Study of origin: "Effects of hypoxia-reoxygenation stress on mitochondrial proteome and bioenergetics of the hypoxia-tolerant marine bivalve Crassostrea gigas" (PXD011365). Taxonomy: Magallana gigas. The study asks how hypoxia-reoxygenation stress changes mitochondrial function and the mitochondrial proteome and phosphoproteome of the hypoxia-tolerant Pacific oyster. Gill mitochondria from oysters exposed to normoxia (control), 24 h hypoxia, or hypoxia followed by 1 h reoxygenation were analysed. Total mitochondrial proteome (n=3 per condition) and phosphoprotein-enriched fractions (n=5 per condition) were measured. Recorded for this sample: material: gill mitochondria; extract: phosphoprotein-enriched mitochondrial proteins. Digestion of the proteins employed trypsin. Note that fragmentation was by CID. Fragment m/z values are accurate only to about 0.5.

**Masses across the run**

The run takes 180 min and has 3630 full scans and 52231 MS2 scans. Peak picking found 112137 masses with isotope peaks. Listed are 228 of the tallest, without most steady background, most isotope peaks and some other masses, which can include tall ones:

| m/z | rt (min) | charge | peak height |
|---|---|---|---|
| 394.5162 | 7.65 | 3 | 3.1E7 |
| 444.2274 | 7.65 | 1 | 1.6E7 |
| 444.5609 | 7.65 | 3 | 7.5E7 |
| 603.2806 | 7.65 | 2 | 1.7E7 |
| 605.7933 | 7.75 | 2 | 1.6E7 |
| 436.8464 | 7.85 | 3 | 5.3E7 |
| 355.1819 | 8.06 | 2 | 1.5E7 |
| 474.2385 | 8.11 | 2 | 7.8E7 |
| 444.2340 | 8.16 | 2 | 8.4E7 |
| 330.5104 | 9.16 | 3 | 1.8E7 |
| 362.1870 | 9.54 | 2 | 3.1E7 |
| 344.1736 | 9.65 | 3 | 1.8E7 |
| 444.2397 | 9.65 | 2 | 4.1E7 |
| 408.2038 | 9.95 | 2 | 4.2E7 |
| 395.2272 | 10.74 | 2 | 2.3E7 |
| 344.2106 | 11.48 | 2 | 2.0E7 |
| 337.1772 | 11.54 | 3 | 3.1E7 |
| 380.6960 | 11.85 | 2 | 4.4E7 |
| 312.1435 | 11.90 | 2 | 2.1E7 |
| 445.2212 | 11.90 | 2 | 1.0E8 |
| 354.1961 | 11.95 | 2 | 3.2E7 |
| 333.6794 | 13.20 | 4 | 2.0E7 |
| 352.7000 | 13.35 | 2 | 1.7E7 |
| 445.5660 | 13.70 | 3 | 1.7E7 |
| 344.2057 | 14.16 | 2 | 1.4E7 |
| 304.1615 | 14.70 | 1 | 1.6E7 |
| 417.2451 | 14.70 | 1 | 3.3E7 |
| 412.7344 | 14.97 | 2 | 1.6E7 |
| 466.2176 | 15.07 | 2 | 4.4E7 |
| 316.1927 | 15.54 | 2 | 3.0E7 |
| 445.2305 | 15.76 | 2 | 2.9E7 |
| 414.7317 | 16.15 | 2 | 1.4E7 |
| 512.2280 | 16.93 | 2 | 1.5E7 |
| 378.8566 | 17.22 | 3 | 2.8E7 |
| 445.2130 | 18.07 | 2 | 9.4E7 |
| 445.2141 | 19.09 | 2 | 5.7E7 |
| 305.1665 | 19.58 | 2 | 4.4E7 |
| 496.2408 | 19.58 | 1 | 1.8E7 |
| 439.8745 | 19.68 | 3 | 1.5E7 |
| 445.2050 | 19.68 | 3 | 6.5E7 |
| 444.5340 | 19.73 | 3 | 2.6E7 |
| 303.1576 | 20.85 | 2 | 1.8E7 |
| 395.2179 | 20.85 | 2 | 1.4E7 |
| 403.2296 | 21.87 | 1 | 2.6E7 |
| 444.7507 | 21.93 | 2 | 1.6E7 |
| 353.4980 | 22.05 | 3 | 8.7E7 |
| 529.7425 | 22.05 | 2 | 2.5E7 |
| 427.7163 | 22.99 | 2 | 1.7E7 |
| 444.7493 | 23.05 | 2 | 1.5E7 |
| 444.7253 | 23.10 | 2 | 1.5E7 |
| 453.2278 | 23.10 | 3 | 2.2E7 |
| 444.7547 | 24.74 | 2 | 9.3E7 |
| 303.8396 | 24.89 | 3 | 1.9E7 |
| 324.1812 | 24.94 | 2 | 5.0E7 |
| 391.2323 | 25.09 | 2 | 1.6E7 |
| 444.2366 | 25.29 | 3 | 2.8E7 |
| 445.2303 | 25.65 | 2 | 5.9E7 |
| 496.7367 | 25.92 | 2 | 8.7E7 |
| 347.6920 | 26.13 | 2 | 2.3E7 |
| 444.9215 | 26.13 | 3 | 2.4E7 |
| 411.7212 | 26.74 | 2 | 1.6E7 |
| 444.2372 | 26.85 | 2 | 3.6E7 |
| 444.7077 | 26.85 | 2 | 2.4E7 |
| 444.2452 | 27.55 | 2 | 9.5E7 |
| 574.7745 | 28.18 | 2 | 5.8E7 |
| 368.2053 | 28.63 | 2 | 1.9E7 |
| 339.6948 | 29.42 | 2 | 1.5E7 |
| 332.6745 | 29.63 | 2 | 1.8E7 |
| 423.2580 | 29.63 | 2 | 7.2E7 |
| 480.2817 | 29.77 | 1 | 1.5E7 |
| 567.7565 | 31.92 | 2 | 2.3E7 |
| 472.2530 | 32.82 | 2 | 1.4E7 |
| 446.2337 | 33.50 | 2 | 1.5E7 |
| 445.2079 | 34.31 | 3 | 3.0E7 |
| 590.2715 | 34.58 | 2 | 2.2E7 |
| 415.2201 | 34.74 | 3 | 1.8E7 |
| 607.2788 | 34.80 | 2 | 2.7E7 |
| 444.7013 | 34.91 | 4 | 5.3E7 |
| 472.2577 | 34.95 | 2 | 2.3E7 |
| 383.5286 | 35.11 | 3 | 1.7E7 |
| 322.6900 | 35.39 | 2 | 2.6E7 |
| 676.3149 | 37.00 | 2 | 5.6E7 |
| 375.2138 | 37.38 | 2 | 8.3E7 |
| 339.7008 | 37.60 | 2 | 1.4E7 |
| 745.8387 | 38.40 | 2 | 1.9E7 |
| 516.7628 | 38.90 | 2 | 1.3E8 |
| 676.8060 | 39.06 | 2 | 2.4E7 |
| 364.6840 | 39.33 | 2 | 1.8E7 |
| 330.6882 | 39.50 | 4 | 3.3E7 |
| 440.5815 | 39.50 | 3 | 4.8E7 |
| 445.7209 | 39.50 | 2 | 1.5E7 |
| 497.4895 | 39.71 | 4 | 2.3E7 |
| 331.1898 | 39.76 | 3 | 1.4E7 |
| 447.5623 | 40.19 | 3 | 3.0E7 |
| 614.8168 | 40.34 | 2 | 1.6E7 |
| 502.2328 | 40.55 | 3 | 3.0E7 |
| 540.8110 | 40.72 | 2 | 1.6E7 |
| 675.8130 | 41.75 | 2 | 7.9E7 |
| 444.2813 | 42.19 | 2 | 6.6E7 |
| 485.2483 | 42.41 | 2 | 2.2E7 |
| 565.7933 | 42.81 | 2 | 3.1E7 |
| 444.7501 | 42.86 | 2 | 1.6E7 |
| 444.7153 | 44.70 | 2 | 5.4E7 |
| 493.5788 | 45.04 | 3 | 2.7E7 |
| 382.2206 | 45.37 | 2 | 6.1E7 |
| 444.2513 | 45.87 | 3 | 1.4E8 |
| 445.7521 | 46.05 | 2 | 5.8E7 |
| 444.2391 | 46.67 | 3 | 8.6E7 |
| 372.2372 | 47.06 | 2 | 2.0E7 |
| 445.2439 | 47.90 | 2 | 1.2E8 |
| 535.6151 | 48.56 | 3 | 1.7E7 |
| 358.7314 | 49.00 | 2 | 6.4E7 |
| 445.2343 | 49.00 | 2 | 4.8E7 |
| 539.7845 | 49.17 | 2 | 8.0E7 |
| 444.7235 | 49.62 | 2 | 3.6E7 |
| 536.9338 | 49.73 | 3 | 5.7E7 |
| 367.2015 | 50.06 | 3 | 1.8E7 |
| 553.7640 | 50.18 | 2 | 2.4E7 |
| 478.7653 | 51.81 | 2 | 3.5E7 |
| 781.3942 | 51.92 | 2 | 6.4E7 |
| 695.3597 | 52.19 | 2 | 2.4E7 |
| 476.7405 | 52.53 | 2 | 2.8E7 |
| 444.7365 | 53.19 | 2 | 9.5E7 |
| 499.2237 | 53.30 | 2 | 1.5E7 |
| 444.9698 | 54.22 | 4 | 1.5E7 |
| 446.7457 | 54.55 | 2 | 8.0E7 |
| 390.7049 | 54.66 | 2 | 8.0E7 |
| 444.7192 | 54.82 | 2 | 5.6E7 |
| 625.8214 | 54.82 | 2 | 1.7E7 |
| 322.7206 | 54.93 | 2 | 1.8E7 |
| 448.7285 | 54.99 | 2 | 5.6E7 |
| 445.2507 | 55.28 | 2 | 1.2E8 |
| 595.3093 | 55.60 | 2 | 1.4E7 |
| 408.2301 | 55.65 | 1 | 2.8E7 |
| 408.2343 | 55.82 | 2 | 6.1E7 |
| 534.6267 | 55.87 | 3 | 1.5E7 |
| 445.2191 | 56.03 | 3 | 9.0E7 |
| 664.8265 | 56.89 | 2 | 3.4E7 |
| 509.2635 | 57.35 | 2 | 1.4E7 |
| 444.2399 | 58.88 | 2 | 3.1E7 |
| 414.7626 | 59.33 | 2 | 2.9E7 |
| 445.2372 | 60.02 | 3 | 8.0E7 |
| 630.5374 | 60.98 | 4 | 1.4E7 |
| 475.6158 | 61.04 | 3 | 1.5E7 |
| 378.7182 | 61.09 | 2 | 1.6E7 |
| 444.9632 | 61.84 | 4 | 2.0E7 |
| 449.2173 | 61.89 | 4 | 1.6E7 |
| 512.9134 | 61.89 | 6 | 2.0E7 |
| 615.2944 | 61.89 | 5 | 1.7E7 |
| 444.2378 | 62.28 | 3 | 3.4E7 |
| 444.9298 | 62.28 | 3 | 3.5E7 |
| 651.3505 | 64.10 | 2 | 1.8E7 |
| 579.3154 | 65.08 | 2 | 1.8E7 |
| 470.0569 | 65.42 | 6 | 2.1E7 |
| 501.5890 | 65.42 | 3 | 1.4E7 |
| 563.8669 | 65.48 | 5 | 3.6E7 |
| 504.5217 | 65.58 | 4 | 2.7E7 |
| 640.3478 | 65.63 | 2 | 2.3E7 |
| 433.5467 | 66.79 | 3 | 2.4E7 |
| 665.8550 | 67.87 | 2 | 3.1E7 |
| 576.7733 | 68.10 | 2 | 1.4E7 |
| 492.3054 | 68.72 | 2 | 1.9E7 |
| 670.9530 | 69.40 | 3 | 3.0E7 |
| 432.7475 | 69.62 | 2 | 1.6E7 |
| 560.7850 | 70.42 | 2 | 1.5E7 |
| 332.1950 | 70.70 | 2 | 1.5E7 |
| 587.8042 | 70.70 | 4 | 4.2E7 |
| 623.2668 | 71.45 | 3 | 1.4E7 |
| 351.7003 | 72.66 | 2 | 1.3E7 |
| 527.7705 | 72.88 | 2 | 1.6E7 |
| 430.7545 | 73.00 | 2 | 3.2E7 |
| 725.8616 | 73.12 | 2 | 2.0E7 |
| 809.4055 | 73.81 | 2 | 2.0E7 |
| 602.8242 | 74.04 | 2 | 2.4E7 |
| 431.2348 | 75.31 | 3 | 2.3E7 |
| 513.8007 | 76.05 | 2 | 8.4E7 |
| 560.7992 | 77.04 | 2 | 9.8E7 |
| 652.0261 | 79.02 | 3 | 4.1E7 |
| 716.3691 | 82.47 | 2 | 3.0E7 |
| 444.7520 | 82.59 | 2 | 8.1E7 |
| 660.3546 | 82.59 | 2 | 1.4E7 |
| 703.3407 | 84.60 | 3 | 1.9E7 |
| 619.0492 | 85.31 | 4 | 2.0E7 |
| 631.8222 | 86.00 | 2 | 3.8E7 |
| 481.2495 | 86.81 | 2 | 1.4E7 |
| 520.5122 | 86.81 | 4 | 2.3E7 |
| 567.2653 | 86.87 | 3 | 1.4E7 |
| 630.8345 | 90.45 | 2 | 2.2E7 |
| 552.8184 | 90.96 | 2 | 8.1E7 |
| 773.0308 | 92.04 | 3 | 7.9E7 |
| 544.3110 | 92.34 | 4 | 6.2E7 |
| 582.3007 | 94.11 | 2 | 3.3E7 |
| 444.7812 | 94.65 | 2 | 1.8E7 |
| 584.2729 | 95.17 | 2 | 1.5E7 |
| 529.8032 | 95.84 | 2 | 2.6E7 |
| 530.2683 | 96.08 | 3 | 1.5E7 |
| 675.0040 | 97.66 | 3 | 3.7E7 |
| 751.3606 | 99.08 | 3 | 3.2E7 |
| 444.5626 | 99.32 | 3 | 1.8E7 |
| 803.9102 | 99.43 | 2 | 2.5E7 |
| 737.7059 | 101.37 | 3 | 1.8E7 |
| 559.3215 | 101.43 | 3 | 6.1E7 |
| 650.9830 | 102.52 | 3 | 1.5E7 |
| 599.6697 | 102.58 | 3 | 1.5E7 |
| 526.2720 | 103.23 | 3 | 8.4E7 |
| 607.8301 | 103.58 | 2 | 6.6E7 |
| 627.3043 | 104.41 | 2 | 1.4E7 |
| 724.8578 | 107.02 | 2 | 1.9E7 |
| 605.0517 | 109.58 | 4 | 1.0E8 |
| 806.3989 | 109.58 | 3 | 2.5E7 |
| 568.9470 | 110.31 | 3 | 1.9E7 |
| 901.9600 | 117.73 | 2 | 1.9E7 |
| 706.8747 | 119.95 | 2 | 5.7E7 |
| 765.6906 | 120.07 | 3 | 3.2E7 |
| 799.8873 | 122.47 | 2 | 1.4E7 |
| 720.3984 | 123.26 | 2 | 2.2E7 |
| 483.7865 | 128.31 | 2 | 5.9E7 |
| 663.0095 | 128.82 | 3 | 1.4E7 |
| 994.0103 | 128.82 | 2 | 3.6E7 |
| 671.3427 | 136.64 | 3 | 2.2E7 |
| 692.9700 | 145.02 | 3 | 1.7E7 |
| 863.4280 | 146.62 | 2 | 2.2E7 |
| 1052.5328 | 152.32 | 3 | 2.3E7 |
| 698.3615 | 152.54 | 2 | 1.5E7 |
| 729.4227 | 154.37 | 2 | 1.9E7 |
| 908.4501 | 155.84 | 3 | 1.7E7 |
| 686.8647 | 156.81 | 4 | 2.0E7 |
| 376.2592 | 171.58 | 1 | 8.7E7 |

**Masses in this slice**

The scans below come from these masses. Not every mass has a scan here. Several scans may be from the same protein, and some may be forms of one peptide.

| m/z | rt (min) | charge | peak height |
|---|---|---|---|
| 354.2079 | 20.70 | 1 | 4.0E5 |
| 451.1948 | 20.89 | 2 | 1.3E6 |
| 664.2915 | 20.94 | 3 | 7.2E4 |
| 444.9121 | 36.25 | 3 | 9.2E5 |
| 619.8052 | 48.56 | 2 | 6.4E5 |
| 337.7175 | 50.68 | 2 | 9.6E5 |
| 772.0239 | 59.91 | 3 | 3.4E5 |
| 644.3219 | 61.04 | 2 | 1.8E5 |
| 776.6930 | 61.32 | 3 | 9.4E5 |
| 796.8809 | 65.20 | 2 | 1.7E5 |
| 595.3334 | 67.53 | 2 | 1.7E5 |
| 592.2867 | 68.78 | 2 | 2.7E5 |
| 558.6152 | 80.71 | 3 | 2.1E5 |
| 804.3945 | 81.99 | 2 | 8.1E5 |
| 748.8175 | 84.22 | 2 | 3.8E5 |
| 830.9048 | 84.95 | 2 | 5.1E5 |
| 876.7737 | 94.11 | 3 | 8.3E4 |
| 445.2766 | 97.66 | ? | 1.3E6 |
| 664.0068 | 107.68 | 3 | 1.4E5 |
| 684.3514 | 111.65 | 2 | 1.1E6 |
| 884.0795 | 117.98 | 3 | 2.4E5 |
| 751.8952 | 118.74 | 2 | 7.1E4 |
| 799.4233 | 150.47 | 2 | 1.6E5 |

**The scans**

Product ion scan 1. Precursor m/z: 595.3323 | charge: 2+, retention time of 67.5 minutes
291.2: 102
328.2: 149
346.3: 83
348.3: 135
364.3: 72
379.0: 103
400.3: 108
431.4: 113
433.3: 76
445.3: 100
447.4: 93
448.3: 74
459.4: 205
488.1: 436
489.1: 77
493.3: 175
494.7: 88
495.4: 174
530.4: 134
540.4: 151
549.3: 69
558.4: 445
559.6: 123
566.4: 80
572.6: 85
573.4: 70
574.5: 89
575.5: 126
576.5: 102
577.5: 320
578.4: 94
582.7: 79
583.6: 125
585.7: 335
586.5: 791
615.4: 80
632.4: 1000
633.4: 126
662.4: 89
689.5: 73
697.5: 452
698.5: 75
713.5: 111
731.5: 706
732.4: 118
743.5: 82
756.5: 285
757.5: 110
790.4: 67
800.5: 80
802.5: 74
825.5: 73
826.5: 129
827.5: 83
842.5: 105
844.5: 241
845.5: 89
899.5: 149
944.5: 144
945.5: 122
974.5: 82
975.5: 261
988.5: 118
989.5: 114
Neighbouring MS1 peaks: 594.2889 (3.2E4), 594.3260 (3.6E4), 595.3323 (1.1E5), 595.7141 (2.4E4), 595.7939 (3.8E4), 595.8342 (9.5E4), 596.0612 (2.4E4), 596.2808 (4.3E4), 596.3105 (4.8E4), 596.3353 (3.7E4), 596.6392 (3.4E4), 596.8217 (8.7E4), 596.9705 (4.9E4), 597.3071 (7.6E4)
Proposed peptides:
#1 LTMIVGQVGSGK (confidence 99%)
Interpreted peaks: 632.4 y7, 586.5 p-H2O++, 731.5 y8, 558.4 b5, 488.1 y10++, 975.5 y10, 844.5 y9, 459.4 b4, 540.4 b5-H2O, 328.2 b3-H2O, 899.5 b9, 348.3 y4, 530.4 a5, 633.4 y7 isotope, 575.5 y6, 559.6 b5 isotope, 732.4 y8 isotope, 431.4 a4, 713.5 y8-H2O, 842.5 b8, 291.2 y3, 447.4 y5, 845.5 y9 isotope, 346.3 b3, 743.5 b7, 615.4 b6, 825.5 b8-NH3

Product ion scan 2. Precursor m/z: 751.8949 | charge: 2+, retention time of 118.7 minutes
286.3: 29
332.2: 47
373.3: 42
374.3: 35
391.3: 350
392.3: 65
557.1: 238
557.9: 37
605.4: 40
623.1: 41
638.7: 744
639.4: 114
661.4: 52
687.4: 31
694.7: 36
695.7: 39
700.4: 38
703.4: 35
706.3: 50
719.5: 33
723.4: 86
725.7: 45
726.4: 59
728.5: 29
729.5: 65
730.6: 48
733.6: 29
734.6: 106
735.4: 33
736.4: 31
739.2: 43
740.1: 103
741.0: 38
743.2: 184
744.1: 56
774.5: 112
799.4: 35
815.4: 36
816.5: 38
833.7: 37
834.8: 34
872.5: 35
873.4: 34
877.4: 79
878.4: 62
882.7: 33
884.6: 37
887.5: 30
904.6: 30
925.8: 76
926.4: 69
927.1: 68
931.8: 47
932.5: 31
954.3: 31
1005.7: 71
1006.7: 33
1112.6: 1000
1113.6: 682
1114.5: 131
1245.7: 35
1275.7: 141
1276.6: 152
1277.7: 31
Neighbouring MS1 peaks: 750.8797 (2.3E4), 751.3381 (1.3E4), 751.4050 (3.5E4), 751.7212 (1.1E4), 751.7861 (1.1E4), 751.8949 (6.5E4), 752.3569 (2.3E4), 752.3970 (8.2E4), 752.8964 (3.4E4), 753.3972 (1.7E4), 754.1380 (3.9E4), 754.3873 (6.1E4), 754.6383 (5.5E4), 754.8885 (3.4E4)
Proposed peptides:
#1 NLYPQIIEDIER (confidence 99%)
Interpreted peaks: 1112.6 y9, 638.7 y10++, 1113.6 y9 isotope, 391.3 b3, 557.1 y9++, 743.2 p-H2O++, 1275.7 y10, 774.5 y6, 392.3 b3 isotope, 729.5 b6, 661.4 y5, 373.3 b3-H2O, 887.5 y7

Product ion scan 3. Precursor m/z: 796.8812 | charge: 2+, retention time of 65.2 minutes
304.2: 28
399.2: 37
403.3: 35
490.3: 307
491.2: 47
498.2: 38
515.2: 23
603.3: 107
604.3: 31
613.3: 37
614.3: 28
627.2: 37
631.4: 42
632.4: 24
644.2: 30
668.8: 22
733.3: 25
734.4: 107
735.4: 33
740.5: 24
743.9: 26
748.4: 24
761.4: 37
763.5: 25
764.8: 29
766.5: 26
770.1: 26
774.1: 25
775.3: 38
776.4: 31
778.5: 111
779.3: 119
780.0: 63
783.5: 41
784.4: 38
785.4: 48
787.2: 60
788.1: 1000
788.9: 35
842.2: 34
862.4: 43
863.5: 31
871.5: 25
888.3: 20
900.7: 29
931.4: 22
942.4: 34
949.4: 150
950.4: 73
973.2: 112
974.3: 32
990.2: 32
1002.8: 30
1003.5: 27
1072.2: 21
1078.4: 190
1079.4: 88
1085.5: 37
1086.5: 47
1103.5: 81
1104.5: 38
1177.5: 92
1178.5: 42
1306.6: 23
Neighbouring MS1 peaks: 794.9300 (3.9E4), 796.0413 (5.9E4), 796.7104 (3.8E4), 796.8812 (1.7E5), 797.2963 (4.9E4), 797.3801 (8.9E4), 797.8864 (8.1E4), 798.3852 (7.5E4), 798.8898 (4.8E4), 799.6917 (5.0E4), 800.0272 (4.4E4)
Proposed peptides:
#1 QSAEVESQMISVER (confidence 99%)
Interpreted peaks: 788.1 p-H2O++, 490.3 y4, 1078.4 y9, 949.4 y8, 973.2 b9-NH3, 734.4 y6, 603.3 y5, 1177.5 y10, 1079.4 y9 isotope, 1103.5 b10, 950.4 y8 isotope, 491.2 y4 isotope, 1086.5 b10-NH3, 862.4 y7, 1178.5 y10 isotope, 1104.5 b10 isotope, 498.2 b5-NH3, 627.2 b6-NH3, 399.2 b4-NH3, 1085.5 b10-H2O, 403.3 y3, 842.2 b8-NH3, 735.4 y6 isotope, 974.3 b9-NH3 isotope, 604.3 y5 isotope, 863.5 y7 isotope, 644.2 b6, 304.2 y2, 1306.6 y11, 515.2 b5, 931.4 y8-H2O

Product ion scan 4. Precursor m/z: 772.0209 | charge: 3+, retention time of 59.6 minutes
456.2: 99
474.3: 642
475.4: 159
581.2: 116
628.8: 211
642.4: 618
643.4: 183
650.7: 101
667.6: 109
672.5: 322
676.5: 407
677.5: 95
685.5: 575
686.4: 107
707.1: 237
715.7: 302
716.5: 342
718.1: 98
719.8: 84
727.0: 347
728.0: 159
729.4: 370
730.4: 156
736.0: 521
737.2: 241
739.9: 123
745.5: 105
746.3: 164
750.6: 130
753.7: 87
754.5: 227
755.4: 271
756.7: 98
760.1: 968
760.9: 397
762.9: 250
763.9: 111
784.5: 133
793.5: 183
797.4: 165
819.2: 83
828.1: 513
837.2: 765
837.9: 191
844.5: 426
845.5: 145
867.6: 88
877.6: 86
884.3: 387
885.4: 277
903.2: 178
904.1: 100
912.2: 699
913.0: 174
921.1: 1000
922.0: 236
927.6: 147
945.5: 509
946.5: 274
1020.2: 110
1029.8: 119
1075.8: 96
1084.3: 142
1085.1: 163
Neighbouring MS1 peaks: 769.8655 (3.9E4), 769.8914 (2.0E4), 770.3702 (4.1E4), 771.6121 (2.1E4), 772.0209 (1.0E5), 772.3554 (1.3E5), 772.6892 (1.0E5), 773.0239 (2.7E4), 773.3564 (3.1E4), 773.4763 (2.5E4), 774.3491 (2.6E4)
Proposed peptides:
#1 HTLAGTTDSPC(cam)DLTDSPAPTEK (confidence 99%)
Interpreted peaks: 921.1 b18++, 837.2 b16++, 474.3 y4, 642.4 y6, 685.5 b13++, 736.0 b14++, 945.5 y9, 844.5 y8, 676.5 b13-H2O++, 884.3 b9, 729.4 y7, 727.0 b14-H2O++, 715.7 y13++, 628.8 b12++, 793.5 b15++, 643.4 y6 isotope, 797.4 b8, 475.4 y4 isotope, 730.4 y7 isotope, 845.5 y8 isotope, 784.5 b15-H2O++, 581.2 b6, 1020.2 b20++, 667.6 y12++, 456.2 y4-H2O, 867.6 y16++

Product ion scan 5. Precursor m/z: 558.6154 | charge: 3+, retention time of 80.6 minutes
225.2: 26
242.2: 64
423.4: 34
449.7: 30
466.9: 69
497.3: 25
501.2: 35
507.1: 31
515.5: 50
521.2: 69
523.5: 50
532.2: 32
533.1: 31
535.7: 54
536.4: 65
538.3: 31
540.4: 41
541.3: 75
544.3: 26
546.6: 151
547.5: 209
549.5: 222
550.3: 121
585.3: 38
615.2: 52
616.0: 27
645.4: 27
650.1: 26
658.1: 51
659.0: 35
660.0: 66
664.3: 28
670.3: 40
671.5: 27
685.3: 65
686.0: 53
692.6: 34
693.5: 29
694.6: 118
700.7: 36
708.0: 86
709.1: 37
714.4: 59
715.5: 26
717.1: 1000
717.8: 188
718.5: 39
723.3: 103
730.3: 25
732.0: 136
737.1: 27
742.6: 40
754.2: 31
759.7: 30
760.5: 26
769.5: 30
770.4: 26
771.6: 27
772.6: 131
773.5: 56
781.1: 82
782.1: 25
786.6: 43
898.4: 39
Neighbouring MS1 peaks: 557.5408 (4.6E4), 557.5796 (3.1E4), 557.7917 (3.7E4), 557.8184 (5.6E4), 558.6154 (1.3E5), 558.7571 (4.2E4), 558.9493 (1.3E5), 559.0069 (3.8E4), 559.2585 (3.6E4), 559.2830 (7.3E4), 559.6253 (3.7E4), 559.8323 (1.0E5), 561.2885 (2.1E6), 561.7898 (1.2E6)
Proposed peptides:
#1 LQNC(cam)FIEVDHLSAK (confidence 99%)
Interpreted peaks: 717.1 y12++, 708.0 y12-H2O++, 781.1 y13++, 242.2 b2, 670.3 y6, 898.4 y8, 769.5 y7

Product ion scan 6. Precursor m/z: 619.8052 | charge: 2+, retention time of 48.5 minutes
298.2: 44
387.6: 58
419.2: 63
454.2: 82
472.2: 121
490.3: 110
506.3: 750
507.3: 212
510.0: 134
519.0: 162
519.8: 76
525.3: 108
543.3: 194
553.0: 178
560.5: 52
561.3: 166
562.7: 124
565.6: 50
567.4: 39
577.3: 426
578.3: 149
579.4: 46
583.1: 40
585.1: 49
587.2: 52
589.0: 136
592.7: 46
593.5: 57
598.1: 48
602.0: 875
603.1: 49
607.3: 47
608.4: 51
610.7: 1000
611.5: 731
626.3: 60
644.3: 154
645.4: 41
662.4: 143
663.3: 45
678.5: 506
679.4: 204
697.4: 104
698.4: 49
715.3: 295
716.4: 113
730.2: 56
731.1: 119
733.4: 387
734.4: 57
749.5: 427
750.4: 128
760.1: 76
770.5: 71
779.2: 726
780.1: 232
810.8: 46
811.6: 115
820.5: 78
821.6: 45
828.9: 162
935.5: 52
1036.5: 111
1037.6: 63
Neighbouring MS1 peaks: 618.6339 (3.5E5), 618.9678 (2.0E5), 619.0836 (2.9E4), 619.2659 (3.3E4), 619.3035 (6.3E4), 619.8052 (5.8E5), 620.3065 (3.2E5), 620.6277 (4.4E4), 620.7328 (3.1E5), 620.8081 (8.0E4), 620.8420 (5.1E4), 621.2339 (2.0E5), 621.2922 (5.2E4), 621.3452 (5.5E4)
Proposed peptides:
#1 TTTDAATAPFSR (confidence 99%)
Interpreted peaks: 610.7 p-H2O++, 506.3 y4, 678.5 y6, 749.5 y7, 577.3 y5, 733.4 b8, 715.3 b8-H2O, 507.3 y4 isotope, 679.4 y6 isotope, 543.3 b6-H2O, 561.3 b6, 519.0 y10++, 644.3 b7-H2O, 578.3 y5 isotope, 662.4 b7, 750.4 y7 isotope, 472.2 b5-H2O, 716.4 b8-H2O isotope, 1036.5 y10, 490.3 b5, 820.5 y8, 419.2 b4, 1037.6 y10 isotope, 734.4 b8 isotope, 935.5 y9, 821.6 y8 isotope, 663.3 b7 isotope, 645.4 b7-H2O isotope

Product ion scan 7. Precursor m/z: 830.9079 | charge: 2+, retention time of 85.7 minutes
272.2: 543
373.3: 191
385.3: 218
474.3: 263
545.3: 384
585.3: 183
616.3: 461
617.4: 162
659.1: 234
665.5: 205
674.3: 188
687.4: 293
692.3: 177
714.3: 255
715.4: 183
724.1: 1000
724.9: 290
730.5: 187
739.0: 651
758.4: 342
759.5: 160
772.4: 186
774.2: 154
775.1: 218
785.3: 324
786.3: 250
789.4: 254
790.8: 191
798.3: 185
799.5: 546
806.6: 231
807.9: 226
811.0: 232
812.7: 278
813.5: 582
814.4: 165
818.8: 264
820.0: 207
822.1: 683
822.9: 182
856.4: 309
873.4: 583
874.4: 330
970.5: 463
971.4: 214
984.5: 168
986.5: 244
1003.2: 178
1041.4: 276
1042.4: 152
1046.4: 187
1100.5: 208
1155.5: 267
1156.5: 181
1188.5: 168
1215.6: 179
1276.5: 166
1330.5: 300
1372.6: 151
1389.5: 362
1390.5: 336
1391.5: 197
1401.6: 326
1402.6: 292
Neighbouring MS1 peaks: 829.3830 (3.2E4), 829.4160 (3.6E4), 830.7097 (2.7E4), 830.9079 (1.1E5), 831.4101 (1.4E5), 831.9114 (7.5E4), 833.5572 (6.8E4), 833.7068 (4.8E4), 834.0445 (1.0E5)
Proposed peptides:
#1 LAFC(pam)NANAAEEALPR (confidence 90%)
Interpreted peaks: 822.1 p-H2O++, 739.0 y13++, 272.2 y2, 970.5 y9, 1389.5 b13, 1390.5 b13 isotope, 785.3 y7, 856.4 y8, 1041.4 y10, 1155.5 y11, 714.3 y6, 385.3 y3, 971.4 y9 isotope, 665.5 y12++, 674.3 b6-NH3, 585.3 y5, 1156.5 y11 isotope, 1188.5 b11-NH3, 1276.5 b12, 1042.4 y10 isotope, 1372.6 b13-NH3

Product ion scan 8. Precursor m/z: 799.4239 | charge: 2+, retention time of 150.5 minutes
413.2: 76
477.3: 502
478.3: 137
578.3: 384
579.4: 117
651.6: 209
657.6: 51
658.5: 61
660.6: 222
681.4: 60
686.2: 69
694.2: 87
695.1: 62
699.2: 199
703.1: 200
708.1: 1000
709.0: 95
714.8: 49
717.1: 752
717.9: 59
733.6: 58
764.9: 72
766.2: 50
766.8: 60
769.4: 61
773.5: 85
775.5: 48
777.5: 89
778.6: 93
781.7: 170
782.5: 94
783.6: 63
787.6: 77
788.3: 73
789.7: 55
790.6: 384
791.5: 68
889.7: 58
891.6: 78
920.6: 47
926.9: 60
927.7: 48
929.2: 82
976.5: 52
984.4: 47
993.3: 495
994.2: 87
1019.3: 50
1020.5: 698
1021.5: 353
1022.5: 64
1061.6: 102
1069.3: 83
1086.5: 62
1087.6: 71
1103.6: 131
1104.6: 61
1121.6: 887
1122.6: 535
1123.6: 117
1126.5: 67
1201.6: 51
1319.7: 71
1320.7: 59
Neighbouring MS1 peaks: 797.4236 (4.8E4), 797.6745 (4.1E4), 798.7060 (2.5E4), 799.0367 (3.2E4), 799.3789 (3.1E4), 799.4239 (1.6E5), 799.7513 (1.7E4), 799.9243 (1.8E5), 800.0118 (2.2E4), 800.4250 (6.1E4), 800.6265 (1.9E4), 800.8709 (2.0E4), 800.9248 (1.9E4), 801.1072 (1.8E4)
Proposed peptides:
#1 GLLLDGAHGWTPTLF (confidence 99%)
Interpreted peaks: 1121.6 b11, 717.1 b14++, 1020.5 b10, 1122.6 b11 isotope, 477.3 y4, 578.3 y5, 790.6 p-H2O++, 1021.5 b10 isotope, 660.6 b13++, 478.3 y4 isotope, 1103.6 b11-H2O, 579.4 y5 isotope, 777.5 b8, 1319.7 b13, 1086.5 y10, 1104.6 b11-H2O isotope, 1320.7 b13 isotope, 1201.6 y11

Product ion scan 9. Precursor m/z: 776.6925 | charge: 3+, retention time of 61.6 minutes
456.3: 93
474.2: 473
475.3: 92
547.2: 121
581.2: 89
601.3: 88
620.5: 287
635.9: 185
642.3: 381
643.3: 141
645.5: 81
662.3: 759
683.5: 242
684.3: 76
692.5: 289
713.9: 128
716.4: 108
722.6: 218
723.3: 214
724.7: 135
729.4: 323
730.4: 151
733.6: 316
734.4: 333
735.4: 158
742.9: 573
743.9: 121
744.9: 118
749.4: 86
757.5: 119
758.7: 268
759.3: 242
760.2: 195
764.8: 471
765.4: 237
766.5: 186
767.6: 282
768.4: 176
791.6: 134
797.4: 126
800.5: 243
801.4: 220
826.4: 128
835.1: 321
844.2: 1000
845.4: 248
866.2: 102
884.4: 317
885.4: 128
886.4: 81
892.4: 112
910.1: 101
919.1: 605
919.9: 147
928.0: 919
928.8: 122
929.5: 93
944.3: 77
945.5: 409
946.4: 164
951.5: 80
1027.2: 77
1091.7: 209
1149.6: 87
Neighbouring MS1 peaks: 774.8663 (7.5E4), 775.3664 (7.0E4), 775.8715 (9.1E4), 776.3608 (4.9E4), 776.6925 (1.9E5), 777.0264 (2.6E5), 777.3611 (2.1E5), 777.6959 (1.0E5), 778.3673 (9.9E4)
Relative to scan 4, this peptide measures about 14.01 Da heavier. Recurring here: scan 4's b6, b8, b9, y4, y6, y7 and y9. Moved by the same mass, divided by the ion's charge: that scan's b12++ to 635.9, b13++ to 692.5, b14++ to 742.9, b15++ to 800.5, b18++ to 928.0.
Proposed peptides:
#1 HTLAGTTDSPC(pam)DLTDSPAPTEK (confidence 70%)
#2 another sequence or form (confidence 30%)
Interpreted peaks: 844.2 b16++ or y8, 928.0 b18++, 919.1 b18-H2O++, 742.9 b14++, 474.2 y4, 945.5 y9, 642.3 y6, 729.4 y7, 835.1 b16-H2O++, 884.4 b9, 692.5 b13++, 800.5 b15++, 723.3 y13++, 1091.7 b21++, 635.9 b12++, 946.4 y9 isotope, 730.4 y7 isotope, 643.3 y6 isotope, 885.4 b9 isotope, 797.4 b8, 892.4 b17++, 456.3 y4-H2O, 475.3 y4 isotope, 581.2 b6, 944.3 y18-H2O++, 1027.2 b20++

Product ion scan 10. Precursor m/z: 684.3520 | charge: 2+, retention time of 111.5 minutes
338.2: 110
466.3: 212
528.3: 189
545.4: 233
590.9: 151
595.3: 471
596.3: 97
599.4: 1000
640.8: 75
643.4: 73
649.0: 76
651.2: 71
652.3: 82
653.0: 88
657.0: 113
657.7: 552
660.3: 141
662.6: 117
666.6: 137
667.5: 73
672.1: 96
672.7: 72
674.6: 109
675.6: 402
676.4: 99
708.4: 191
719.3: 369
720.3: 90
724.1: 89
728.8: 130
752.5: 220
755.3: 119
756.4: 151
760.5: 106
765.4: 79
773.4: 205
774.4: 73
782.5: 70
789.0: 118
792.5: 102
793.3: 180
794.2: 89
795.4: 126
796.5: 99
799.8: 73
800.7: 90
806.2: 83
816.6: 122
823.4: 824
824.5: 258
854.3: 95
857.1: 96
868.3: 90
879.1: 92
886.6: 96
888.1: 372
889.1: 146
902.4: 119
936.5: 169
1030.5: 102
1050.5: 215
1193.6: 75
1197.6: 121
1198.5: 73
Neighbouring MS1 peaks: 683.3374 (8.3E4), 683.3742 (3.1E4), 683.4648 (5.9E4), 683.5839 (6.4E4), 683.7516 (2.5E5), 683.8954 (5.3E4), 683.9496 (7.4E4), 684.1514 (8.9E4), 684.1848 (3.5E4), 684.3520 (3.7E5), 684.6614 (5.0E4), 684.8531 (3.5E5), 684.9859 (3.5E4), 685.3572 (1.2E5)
Proposed peptides:
#1 AVFNLDIEQYR (confidence 99%)
Interpreted peaks: 599.4 y9++, 823.4 y6, 595.3 y4, 675.6 p-H2O++, 824.5 y6 isotope, 545.4 b5, 1050.5 y8, 466.3 y3, 773.4 b7, 708.4 y5, 528.3 b5-NH3, 936.5 y7, 756.4 b7-NH3, 660.3 b6, 1197.6 y9, 902.4 b8, 338.2 y2, 1030.5 b9, 596.3 y4 isotope, 649.0 y10++, 1193.6 b10, 643.4 b6-NH3, 774.4 b7 isotope, 1198.5 y9 isotope

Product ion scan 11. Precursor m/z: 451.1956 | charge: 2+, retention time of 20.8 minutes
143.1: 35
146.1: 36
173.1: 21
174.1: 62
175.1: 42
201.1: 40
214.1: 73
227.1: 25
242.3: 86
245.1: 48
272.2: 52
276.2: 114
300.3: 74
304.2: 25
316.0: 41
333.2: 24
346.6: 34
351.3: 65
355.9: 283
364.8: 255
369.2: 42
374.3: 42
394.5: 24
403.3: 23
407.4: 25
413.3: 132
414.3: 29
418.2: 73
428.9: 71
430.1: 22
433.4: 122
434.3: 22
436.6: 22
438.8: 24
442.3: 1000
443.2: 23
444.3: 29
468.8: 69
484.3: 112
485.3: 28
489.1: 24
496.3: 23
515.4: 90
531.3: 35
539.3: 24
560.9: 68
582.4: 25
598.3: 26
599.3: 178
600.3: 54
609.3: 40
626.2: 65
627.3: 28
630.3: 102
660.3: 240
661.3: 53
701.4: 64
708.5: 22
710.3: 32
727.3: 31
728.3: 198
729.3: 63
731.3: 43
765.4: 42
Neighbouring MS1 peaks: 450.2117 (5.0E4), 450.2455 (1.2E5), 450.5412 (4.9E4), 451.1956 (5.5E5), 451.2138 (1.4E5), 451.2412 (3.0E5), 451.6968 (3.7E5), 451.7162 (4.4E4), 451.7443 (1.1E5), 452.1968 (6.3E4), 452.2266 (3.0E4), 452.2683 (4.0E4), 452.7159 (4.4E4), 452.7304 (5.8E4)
Proposed peptides:
#1 (ac)-MEDAHTR (confidence 99%)
Interpreted peaks: 442.3 p-H2O++, 355.9 y6-H2O++, 364.8 y6++, 728.3 y6, 599.3 y5, 413.3 y3, 276.2 y2, 484.3 y4, 418.2 b3, 626.2 b5, 729.3 y6 isotope, 174.1 b1, 600.3 y5 isotope, 175.1 y1, 146.1 a1, 727.3 b6, 414.3 y3 isotope, 485.3 y4 isotope, 627.3 b5 isotope, 489.1 b4

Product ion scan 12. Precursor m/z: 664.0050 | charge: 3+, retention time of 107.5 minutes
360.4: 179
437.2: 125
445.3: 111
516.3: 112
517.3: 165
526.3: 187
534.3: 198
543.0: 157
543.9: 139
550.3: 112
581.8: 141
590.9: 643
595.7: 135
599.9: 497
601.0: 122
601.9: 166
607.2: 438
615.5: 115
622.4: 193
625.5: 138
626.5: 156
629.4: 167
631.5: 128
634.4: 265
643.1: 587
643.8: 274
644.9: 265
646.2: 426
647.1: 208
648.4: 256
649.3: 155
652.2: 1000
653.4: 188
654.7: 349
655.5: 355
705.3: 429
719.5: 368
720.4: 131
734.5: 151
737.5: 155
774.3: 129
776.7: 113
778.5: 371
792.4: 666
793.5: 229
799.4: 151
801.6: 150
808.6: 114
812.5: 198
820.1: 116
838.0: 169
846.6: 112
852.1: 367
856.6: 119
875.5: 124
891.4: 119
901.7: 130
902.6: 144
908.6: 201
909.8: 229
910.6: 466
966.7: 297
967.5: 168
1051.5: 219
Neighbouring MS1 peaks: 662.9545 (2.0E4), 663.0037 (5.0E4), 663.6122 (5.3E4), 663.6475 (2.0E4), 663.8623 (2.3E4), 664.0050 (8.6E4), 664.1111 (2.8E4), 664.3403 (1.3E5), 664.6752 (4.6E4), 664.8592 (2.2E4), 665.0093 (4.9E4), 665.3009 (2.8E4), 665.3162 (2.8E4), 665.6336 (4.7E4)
Proposed peptides:
#1 SPVFSHLSETLSGMQTIR (confidence 99%)
Interpreted peaks: 792.4 y7, 590.9 b11-H2O++, 643.1 b12++, 599.9 b11++, 705.3 y6, 852.1 b16++, 655.5 b6, 648.4 y5, 793.5 y7 isotope, 908.6 b17++, 517.3 y4, 801.6 b15++

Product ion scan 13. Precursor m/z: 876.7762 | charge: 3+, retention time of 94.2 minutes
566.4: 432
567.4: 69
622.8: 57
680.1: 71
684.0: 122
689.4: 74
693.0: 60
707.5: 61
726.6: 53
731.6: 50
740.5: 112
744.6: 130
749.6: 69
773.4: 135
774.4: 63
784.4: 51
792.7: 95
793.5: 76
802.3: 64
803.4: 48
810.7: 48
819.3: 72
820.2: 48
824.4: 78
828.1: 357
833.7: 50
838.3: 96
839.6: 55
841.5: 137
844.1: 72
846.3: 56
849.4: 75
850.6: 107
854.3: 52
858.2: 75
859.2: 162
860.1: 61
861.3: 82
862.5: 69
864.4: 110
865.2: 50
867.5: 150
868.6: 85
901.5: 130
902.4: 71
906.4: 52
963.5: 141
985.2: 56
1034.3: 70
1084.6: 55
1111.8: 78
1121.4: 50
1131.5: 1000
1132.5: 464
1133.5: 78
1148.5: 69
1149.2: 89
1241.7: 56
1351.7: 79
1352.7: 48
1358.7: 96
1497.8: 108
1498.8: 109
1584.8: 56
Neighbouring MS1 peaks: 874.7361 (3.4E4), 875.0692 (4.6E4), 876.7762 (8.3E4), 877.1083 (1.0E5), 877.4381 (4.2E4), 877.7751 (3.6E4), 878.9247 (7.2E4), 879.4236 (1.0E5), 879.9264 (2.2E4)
Proposed peptides:
#1 VIDSC(pam)ALKPDIASLPAGDETEVGEK (confidence 35%)
#2 another sequence or form (confidence 65%)
Interpreted peaks: 1131.5 y11, 1132.5 y11 isotope, 566.4 y11++, 963.5 y9, 773.4 b7, 901.5 b8, 684.0 b13-H2O++, 740.5 b14-H2O++, 864.4 y17++, 1498.8 y15-NH3, 1497.8 b14, 902.4 b8 isotope, 1148.5 b22++, 622.8 y12++, 985.2 y19++, 1241.7 b24++, 906.4 y8, 833.7 b16++

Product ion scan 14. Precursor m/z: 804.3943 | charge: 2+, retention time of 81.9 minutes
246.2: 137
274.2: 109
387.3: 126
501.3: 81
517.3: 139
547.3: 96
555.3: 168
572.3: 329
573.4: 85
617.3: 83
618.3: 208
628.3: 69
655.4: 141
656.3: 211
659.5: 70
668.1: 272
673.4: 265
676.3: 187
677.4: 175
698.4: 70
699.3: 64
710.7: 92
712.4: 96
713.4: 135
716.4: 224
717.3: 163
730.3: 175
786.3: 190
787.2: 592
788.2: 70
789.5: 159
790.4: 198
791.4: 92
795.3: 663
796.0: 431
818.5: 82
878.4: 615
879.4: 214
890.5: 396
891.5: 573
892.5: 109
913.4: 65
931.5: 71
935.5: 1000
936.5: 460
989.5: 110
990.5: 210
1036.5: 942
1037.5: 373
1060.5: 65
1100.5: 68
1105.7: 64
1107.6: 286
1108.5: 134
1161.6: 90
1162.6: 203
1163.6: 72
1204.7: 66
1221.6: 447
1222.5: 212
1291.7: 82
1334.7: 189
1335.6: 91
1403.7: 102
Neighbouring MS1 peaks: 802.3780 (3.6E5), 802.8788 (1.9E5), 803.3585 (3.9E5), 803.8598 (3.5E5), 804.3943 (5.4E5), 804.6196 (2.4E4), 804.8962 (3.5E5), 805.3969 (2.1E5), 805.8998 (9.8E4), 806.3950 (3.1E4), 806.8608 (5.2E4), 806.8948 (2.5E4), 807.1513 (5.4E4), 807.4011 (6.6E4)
Proposed peptides:
#1 C(cam)IINATGPYTDNIR (confidence 99%)
Interpreted peaks: 935.5 y8, 1036.5 y9, 795.3 p-H2O++, 878.4 y7, 936.5 y8 isotope, 1221.6 y11, 1037.5 y9 isotope, 572.3 b5, 1107.6 y10, 668.1 y12++, 673.4 b6, 879.4 y7 isotope, 1222.5 y11 isotope, 656.3 b6-NH3, 990.5 b9, 618.3 y5, 1334.7 y12, 730.3 b7, 555.3 b5-NH3, 655.4 b6-H2O, 517.3 y4, 246.2 a2, 713.4 b7-NH3, 1108.5 y10 isotope, 387.3 b3, 274.2 b2, 712.4 b7-H2O, 1335.6 y12 isotope, 573.4 b5 isotope, 501.3 b4, 1204.7 y11-NH3

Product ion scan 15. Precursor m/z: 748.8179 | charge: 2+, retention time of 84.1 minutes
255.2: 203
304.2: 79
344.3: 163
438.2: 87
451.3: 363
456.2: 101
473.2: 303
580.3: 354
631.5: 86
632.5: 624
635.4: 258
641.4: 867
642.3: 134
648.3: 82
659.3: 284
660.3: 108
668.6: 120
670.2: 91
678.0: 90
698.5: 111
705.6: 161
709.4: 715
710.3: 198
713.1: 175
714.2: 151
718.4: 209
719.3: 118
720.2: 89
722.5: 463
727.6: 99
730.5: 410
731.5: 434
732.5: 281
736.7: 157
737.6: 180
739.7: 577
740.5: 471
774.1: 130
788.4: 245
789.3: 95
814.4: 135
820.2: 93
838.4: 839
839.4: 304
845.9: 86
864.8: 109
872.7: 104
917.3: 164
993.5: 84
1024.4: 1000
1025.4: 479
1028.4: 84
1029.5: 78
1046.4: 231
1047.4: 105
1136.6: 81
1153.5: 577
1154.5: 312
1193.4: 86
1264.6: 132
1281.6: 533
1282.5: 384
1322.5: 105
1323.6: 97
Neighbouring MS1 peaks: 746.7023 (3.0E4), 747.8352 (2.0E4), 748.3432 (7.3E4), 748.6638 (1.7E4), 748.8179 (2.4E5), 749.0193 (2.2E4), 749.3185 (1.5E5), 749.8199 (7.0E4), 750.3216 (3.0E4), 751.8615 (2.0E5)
Proposed peptides:
#1 SQQEWEEEFER (confidence 99%)
Interpreted peaks: 1024.4 y7, 641.4 y9++, 838.4 y6, 709.4 y5, 739.7 p-H2O++, 1153.5 y8, 1281.6 y9, 1025.4 y7 isotope, 1282.5 y9 isotope, 451.3 y3, 580.3 y4, 1154.5 y8 isotope, 839.4 y6 isotope, 473.2 b4, 659.3 b5, 788.4 b6, 1046.4 b8, 710.3 y5 isotope, 917.3 b7, 344.3 b3, 1264.6 y9-NH3, 660.3 b5 isotope, 1047.4 b8 isotope, 1322.5 b10, 456.2 b4-NH3, 1323.6 b10 isotope, 789.3 b6 isotope, 1193.4 b9, 1028.4 b8-H2O, 304.2 y2

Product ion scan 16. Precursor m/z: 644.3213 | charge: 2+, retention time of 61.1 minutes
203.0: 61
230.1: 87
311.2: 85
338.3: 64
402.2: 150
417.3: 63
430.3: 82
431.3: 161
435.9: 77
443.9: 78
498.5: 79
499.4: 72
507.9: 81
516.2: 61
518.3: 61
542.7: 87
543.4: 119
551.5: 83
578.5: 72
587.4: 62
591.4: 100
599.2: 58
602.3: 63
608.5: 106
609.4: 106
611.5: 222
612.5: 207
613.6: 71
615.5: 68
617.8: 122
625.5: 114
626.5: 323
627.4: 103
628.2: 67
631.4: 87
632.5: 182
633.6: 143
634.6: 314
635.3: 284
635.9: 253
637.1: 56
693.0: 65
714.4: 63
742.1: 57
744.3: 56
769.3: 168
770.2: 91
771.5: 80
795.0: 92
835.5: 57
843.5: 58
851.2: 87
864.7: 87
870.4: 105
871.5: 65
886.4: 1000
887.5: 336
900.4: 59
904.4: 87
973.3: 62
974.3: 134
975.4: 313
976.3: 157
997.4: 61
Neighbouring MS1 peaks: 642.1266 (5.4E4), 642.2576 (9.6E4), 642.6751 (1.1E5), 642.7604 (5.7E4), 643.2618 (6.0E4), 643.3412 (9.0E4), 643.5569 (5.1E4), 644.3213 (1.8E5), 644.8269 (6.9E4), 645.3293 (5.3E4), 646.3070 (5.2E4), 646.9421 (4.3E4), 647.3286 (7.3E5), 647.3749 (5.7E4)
Proposed peptides:
#1 AMAQPDSGLEIR (confidence 99%)
Interpreted peaks: 886.4 y8, 887.5 y8 isotope, 635.3 p-H2O++, 402.2 b4, 543.4 y10++, 507.9 y9++, 443.9 y8++, 417.3 y3, 587.4 y5, 203.0 b2

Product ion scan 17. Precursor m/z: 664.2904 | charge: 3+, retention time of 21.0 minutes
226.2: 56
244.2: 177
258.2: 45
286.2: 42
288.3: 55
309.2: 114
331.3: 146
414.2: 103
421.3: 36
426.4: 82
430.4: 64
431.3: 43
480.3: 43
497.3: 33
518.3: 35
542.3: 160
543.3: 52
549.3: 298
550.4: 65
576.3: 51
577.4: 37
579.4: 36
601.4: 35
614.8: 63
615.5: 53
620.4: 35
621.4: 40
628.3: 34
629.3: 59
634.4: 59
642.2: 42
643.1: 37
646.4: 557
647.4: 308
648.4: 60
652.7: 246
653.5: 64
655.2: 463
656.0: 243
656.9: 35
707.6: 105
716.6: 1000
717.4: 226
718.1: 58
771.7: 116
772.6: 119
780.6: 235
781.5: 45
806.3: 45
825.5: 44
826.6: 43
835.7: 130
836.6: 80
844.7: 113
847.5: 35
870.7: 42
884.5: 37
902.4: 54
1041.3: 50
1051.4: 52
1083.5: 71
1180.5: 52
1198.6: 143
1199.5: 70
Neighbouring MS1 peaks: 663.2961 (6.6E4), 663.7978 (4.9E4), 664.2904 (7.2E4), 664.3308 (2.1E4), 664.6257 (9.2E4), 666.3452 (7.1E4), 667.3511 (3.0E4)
Proposed peptides: unknown

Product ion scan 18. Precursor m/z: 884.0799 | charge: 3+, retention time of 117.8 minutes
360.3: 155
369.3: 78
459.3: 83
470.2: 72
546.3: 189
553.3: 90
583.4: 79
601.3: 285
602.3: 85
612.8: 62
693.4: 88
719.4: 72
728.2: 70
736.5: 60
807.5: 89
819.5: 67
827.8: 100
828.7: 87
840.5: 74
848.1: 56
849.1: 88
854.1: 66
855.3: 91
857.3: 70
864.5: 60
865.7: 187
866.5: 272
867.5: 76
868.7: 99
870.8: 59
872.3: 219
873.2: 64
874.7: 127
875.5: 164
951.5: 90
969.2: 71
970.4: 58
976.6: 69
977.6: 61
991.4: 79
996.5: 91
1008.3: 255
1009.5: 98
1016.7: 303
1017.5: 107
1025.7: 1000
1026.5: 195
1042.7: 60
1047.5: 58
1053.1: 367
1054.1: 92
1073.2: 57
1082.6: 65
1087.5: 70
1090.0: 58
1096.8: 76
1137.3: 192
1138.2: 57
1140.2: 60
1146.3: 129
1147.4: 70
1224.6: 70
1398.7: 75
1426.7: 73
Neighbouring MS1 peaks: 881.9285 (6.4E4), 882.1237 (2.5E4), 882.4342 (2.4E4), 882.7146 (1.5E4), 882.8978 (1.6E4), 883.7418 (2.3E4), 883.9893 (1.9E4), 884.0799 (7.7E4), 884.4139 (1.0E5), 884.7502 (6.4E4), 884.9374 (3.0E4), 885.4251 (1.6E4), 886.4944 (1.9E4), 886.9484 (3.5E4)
Proposed peptides:
#1 SAVDDLPGQLDSEVSEGGSNFSVGQR (confidence 90%)
Interpreted peaks: 1025.7 y20++, 1053.1 b21++, 1016.7 y20-H2O++, 601.3 b6, 1137.3 b23-H2O++, 546.3 y5, 875.5 y17-H2O++, 360.3 y3, 1146.3 b23++, 827.8 y16++, 996.5 b10, 951.5 y9, 807.5 y7, 693.4 y6, 602.3 b6 isotope, 459.3 y4, 583.4 b6-H2O, 991.4 y10-NH3, 1426.7 b14, 470.2 b5-H2O, 1087.5 b22-H2O++, 1224.6 y12, 612.8 y12++

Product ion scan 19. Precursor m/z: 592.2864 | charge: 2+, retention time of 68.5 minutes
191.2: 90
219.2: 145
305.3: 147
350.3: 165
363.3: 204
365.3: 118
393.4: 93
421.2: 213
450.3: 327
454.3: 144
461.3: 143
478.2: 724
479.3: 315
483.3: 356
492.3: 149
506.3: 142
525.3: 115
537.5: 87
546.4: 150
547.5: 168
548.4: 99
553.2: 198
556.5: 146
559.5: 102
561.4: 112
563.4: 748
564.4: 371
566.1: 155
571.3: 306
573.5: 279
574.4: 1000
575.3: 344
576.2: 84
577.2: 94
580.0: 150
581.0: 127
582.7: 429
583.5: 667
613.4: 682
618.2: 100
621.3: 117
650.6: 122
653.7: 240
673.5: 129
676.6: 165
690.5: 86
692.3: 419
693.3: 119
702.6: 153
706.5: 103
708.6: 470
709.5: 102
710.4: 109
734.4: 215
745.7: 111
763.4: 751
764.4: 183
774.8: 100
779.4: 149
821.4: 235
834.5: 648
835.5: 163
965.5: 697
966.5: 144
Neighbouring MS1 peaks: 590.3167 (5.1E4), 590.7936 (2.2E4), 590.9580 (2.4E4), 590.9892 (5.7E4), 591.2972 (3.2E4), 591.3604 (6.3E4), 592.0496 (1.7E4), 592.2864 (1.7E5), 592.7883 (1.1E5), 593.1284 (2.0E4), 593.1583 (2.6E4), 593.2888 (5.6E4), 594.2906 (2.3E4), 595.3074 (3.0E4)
Proposed peptides:
#1 FAMAAELSSEK (confidence 99%)
Interpreted peaks: 763.4 y7, 563.4 y5, 965.5 y9, 583.5 p-H2O++, 834.5 y8, 692.3 y6, 564.4 y5 isotope, 483.3 y9++, 450.3 y4, 821.4 b8, 734.4 b7, 421.2 b4, 363.3 y3, 764.4 y7 isotope, 350.3 b3, 835.5 y8 isotope, 492.3 b5, 219.2 b2, 966.5 y9 isotope, 693.3 y6 isotope, 621.3 b6, 191.2 a2

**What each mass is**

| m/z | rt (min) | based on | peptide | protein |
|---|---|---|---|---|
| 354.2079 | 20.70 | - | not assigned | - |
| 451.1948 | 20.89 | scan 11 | (ac)-MEDAHTR | Calcium-transporting ATPase (K1QA13) |
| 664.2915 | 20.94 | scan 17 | not assigned | - |
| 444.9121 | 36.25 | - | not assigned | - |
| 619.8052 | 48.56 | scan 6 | TTTDAATAPFSR | Cytochrome c oxidase assembly protein COX15-like protein (A0A8W8IMK4) |
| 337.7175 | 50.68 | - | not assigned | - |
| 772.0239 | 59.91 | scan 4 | HTLAGTTDSPC(cam)DLTDSPAPTEK | Glycerol-3-phosphate dehydrogenase (A0A8W8L148) |
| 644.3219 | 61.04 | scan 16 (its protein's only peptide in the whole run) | AMAQPDSGLEIR | Segment polarity protein dishevelled-like protein DVL-3 (K1PX02) (rests on one peptide) |
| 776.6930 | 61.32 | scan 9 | HTLAGTTDSPC(pam)DLTDSPAPTEK (uncertain) | Glycerol-3-phosphate dehydrogenase (A0A8W8L148), if the peptide is right |
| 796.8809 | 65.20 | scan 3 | QSAEVESQMISVER | Cystic fibrosis transmembrane conductance regulator (A0A8W8IQ92) |
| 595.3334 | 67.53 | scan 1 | LTMIVGQVGSGK | ATP-binding cassette sub-family C member 9 (A0A8W8JNZ9) |
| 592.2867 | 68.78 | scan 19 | FAMAAELSSEK | a variant or close relative of Glycerol-3-phosphate dehydrogenase (A0A8W8L148) |
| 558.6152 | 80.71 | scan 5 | LQNC(cam)FIEVDHLSAK | Cystic fibrosis transmembrane conductance regulator (A0A8W8IQ92) |
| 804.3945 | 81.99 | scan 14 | C(cam)IINATGPYTDNIR | Glycerol-3-phosphate dehydrogenase (A0A8W8L148) |
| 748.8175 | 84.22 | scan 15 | SQQEWEEEFER | Cytochrome c oxidase assembly protein COX15-like protein (A0A8W8IMK4) |
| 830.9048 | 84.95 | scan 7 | LAFC(pam)NANAAEEALPR | Glycerol-3-phosphate dehydrogenase (A0A8W8L148) |
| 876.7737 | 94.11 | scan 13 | VIDSC(pam)ALKPDIASLPAGDETEVGEK (only a guess) | ATP-binding cassette sub-family C member 9 (A0A8W8JNZ9), if the peptide is right |
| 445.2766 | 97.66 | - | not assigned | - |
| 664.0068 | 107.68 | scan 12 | SPVFSHLSETLSGMQTIR | ATP-binding cassette sub-family C member 9 (A0A8W8JNZ9) |
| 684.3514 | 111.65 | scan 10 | AVFNLDIEQYR | Glycerol-3-phosphate dehydrogenase (A0A8W8L148) |
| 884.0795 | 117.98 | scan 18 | SAVDDLPGQLDSEVSEGGSNFSVGQR | Cystic fibrosis transmembrane conductance regulator (A0A8W8IQ92) |
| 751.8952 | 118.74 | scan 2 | NLYPQIIEDIER | F-box domain-containing protein (A0A8W8ISK5) |
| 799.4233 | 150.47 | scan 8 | GLLLDGAHGWTPTLF | Glycerol-3-phosphate dehydrogenase (A0A8W8L148) |

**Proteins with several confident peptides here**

- Scans 1 and 12: 2 peptides of ATP-binding cassette sub-family C member 9 (A0A8W8JNZ9, Magallana gigas). These scans cover residues 871-882 and 1363-1380 of its 1748 residues. Scan 13 may belong here too.
- Scans 3, 5 and 18: 3 peptides of Cystic fibrosis transmembrane conductance regulator (A0A8W8IQ92, Magallana gigas). These scans cover residues 407-420, 1011-1024 and 1169-1194 of its 1450 residues.
- Scans 4, 7, 8, 10, 14 and 19: 6 peptides of Glycerol-3-phosphate dehydrogenase (A0A8W8L148, Magallana gigas) or of its close relatives. Scan 9 may belong here too.
- Scans 6 and 15: 2 peptides of Cytochrome c oxidase assembly protein COX15-like protein (A0A8W8IMK4, Magallana gigas). These scans cover residues 64-75 and 124-134 of its 423 residues.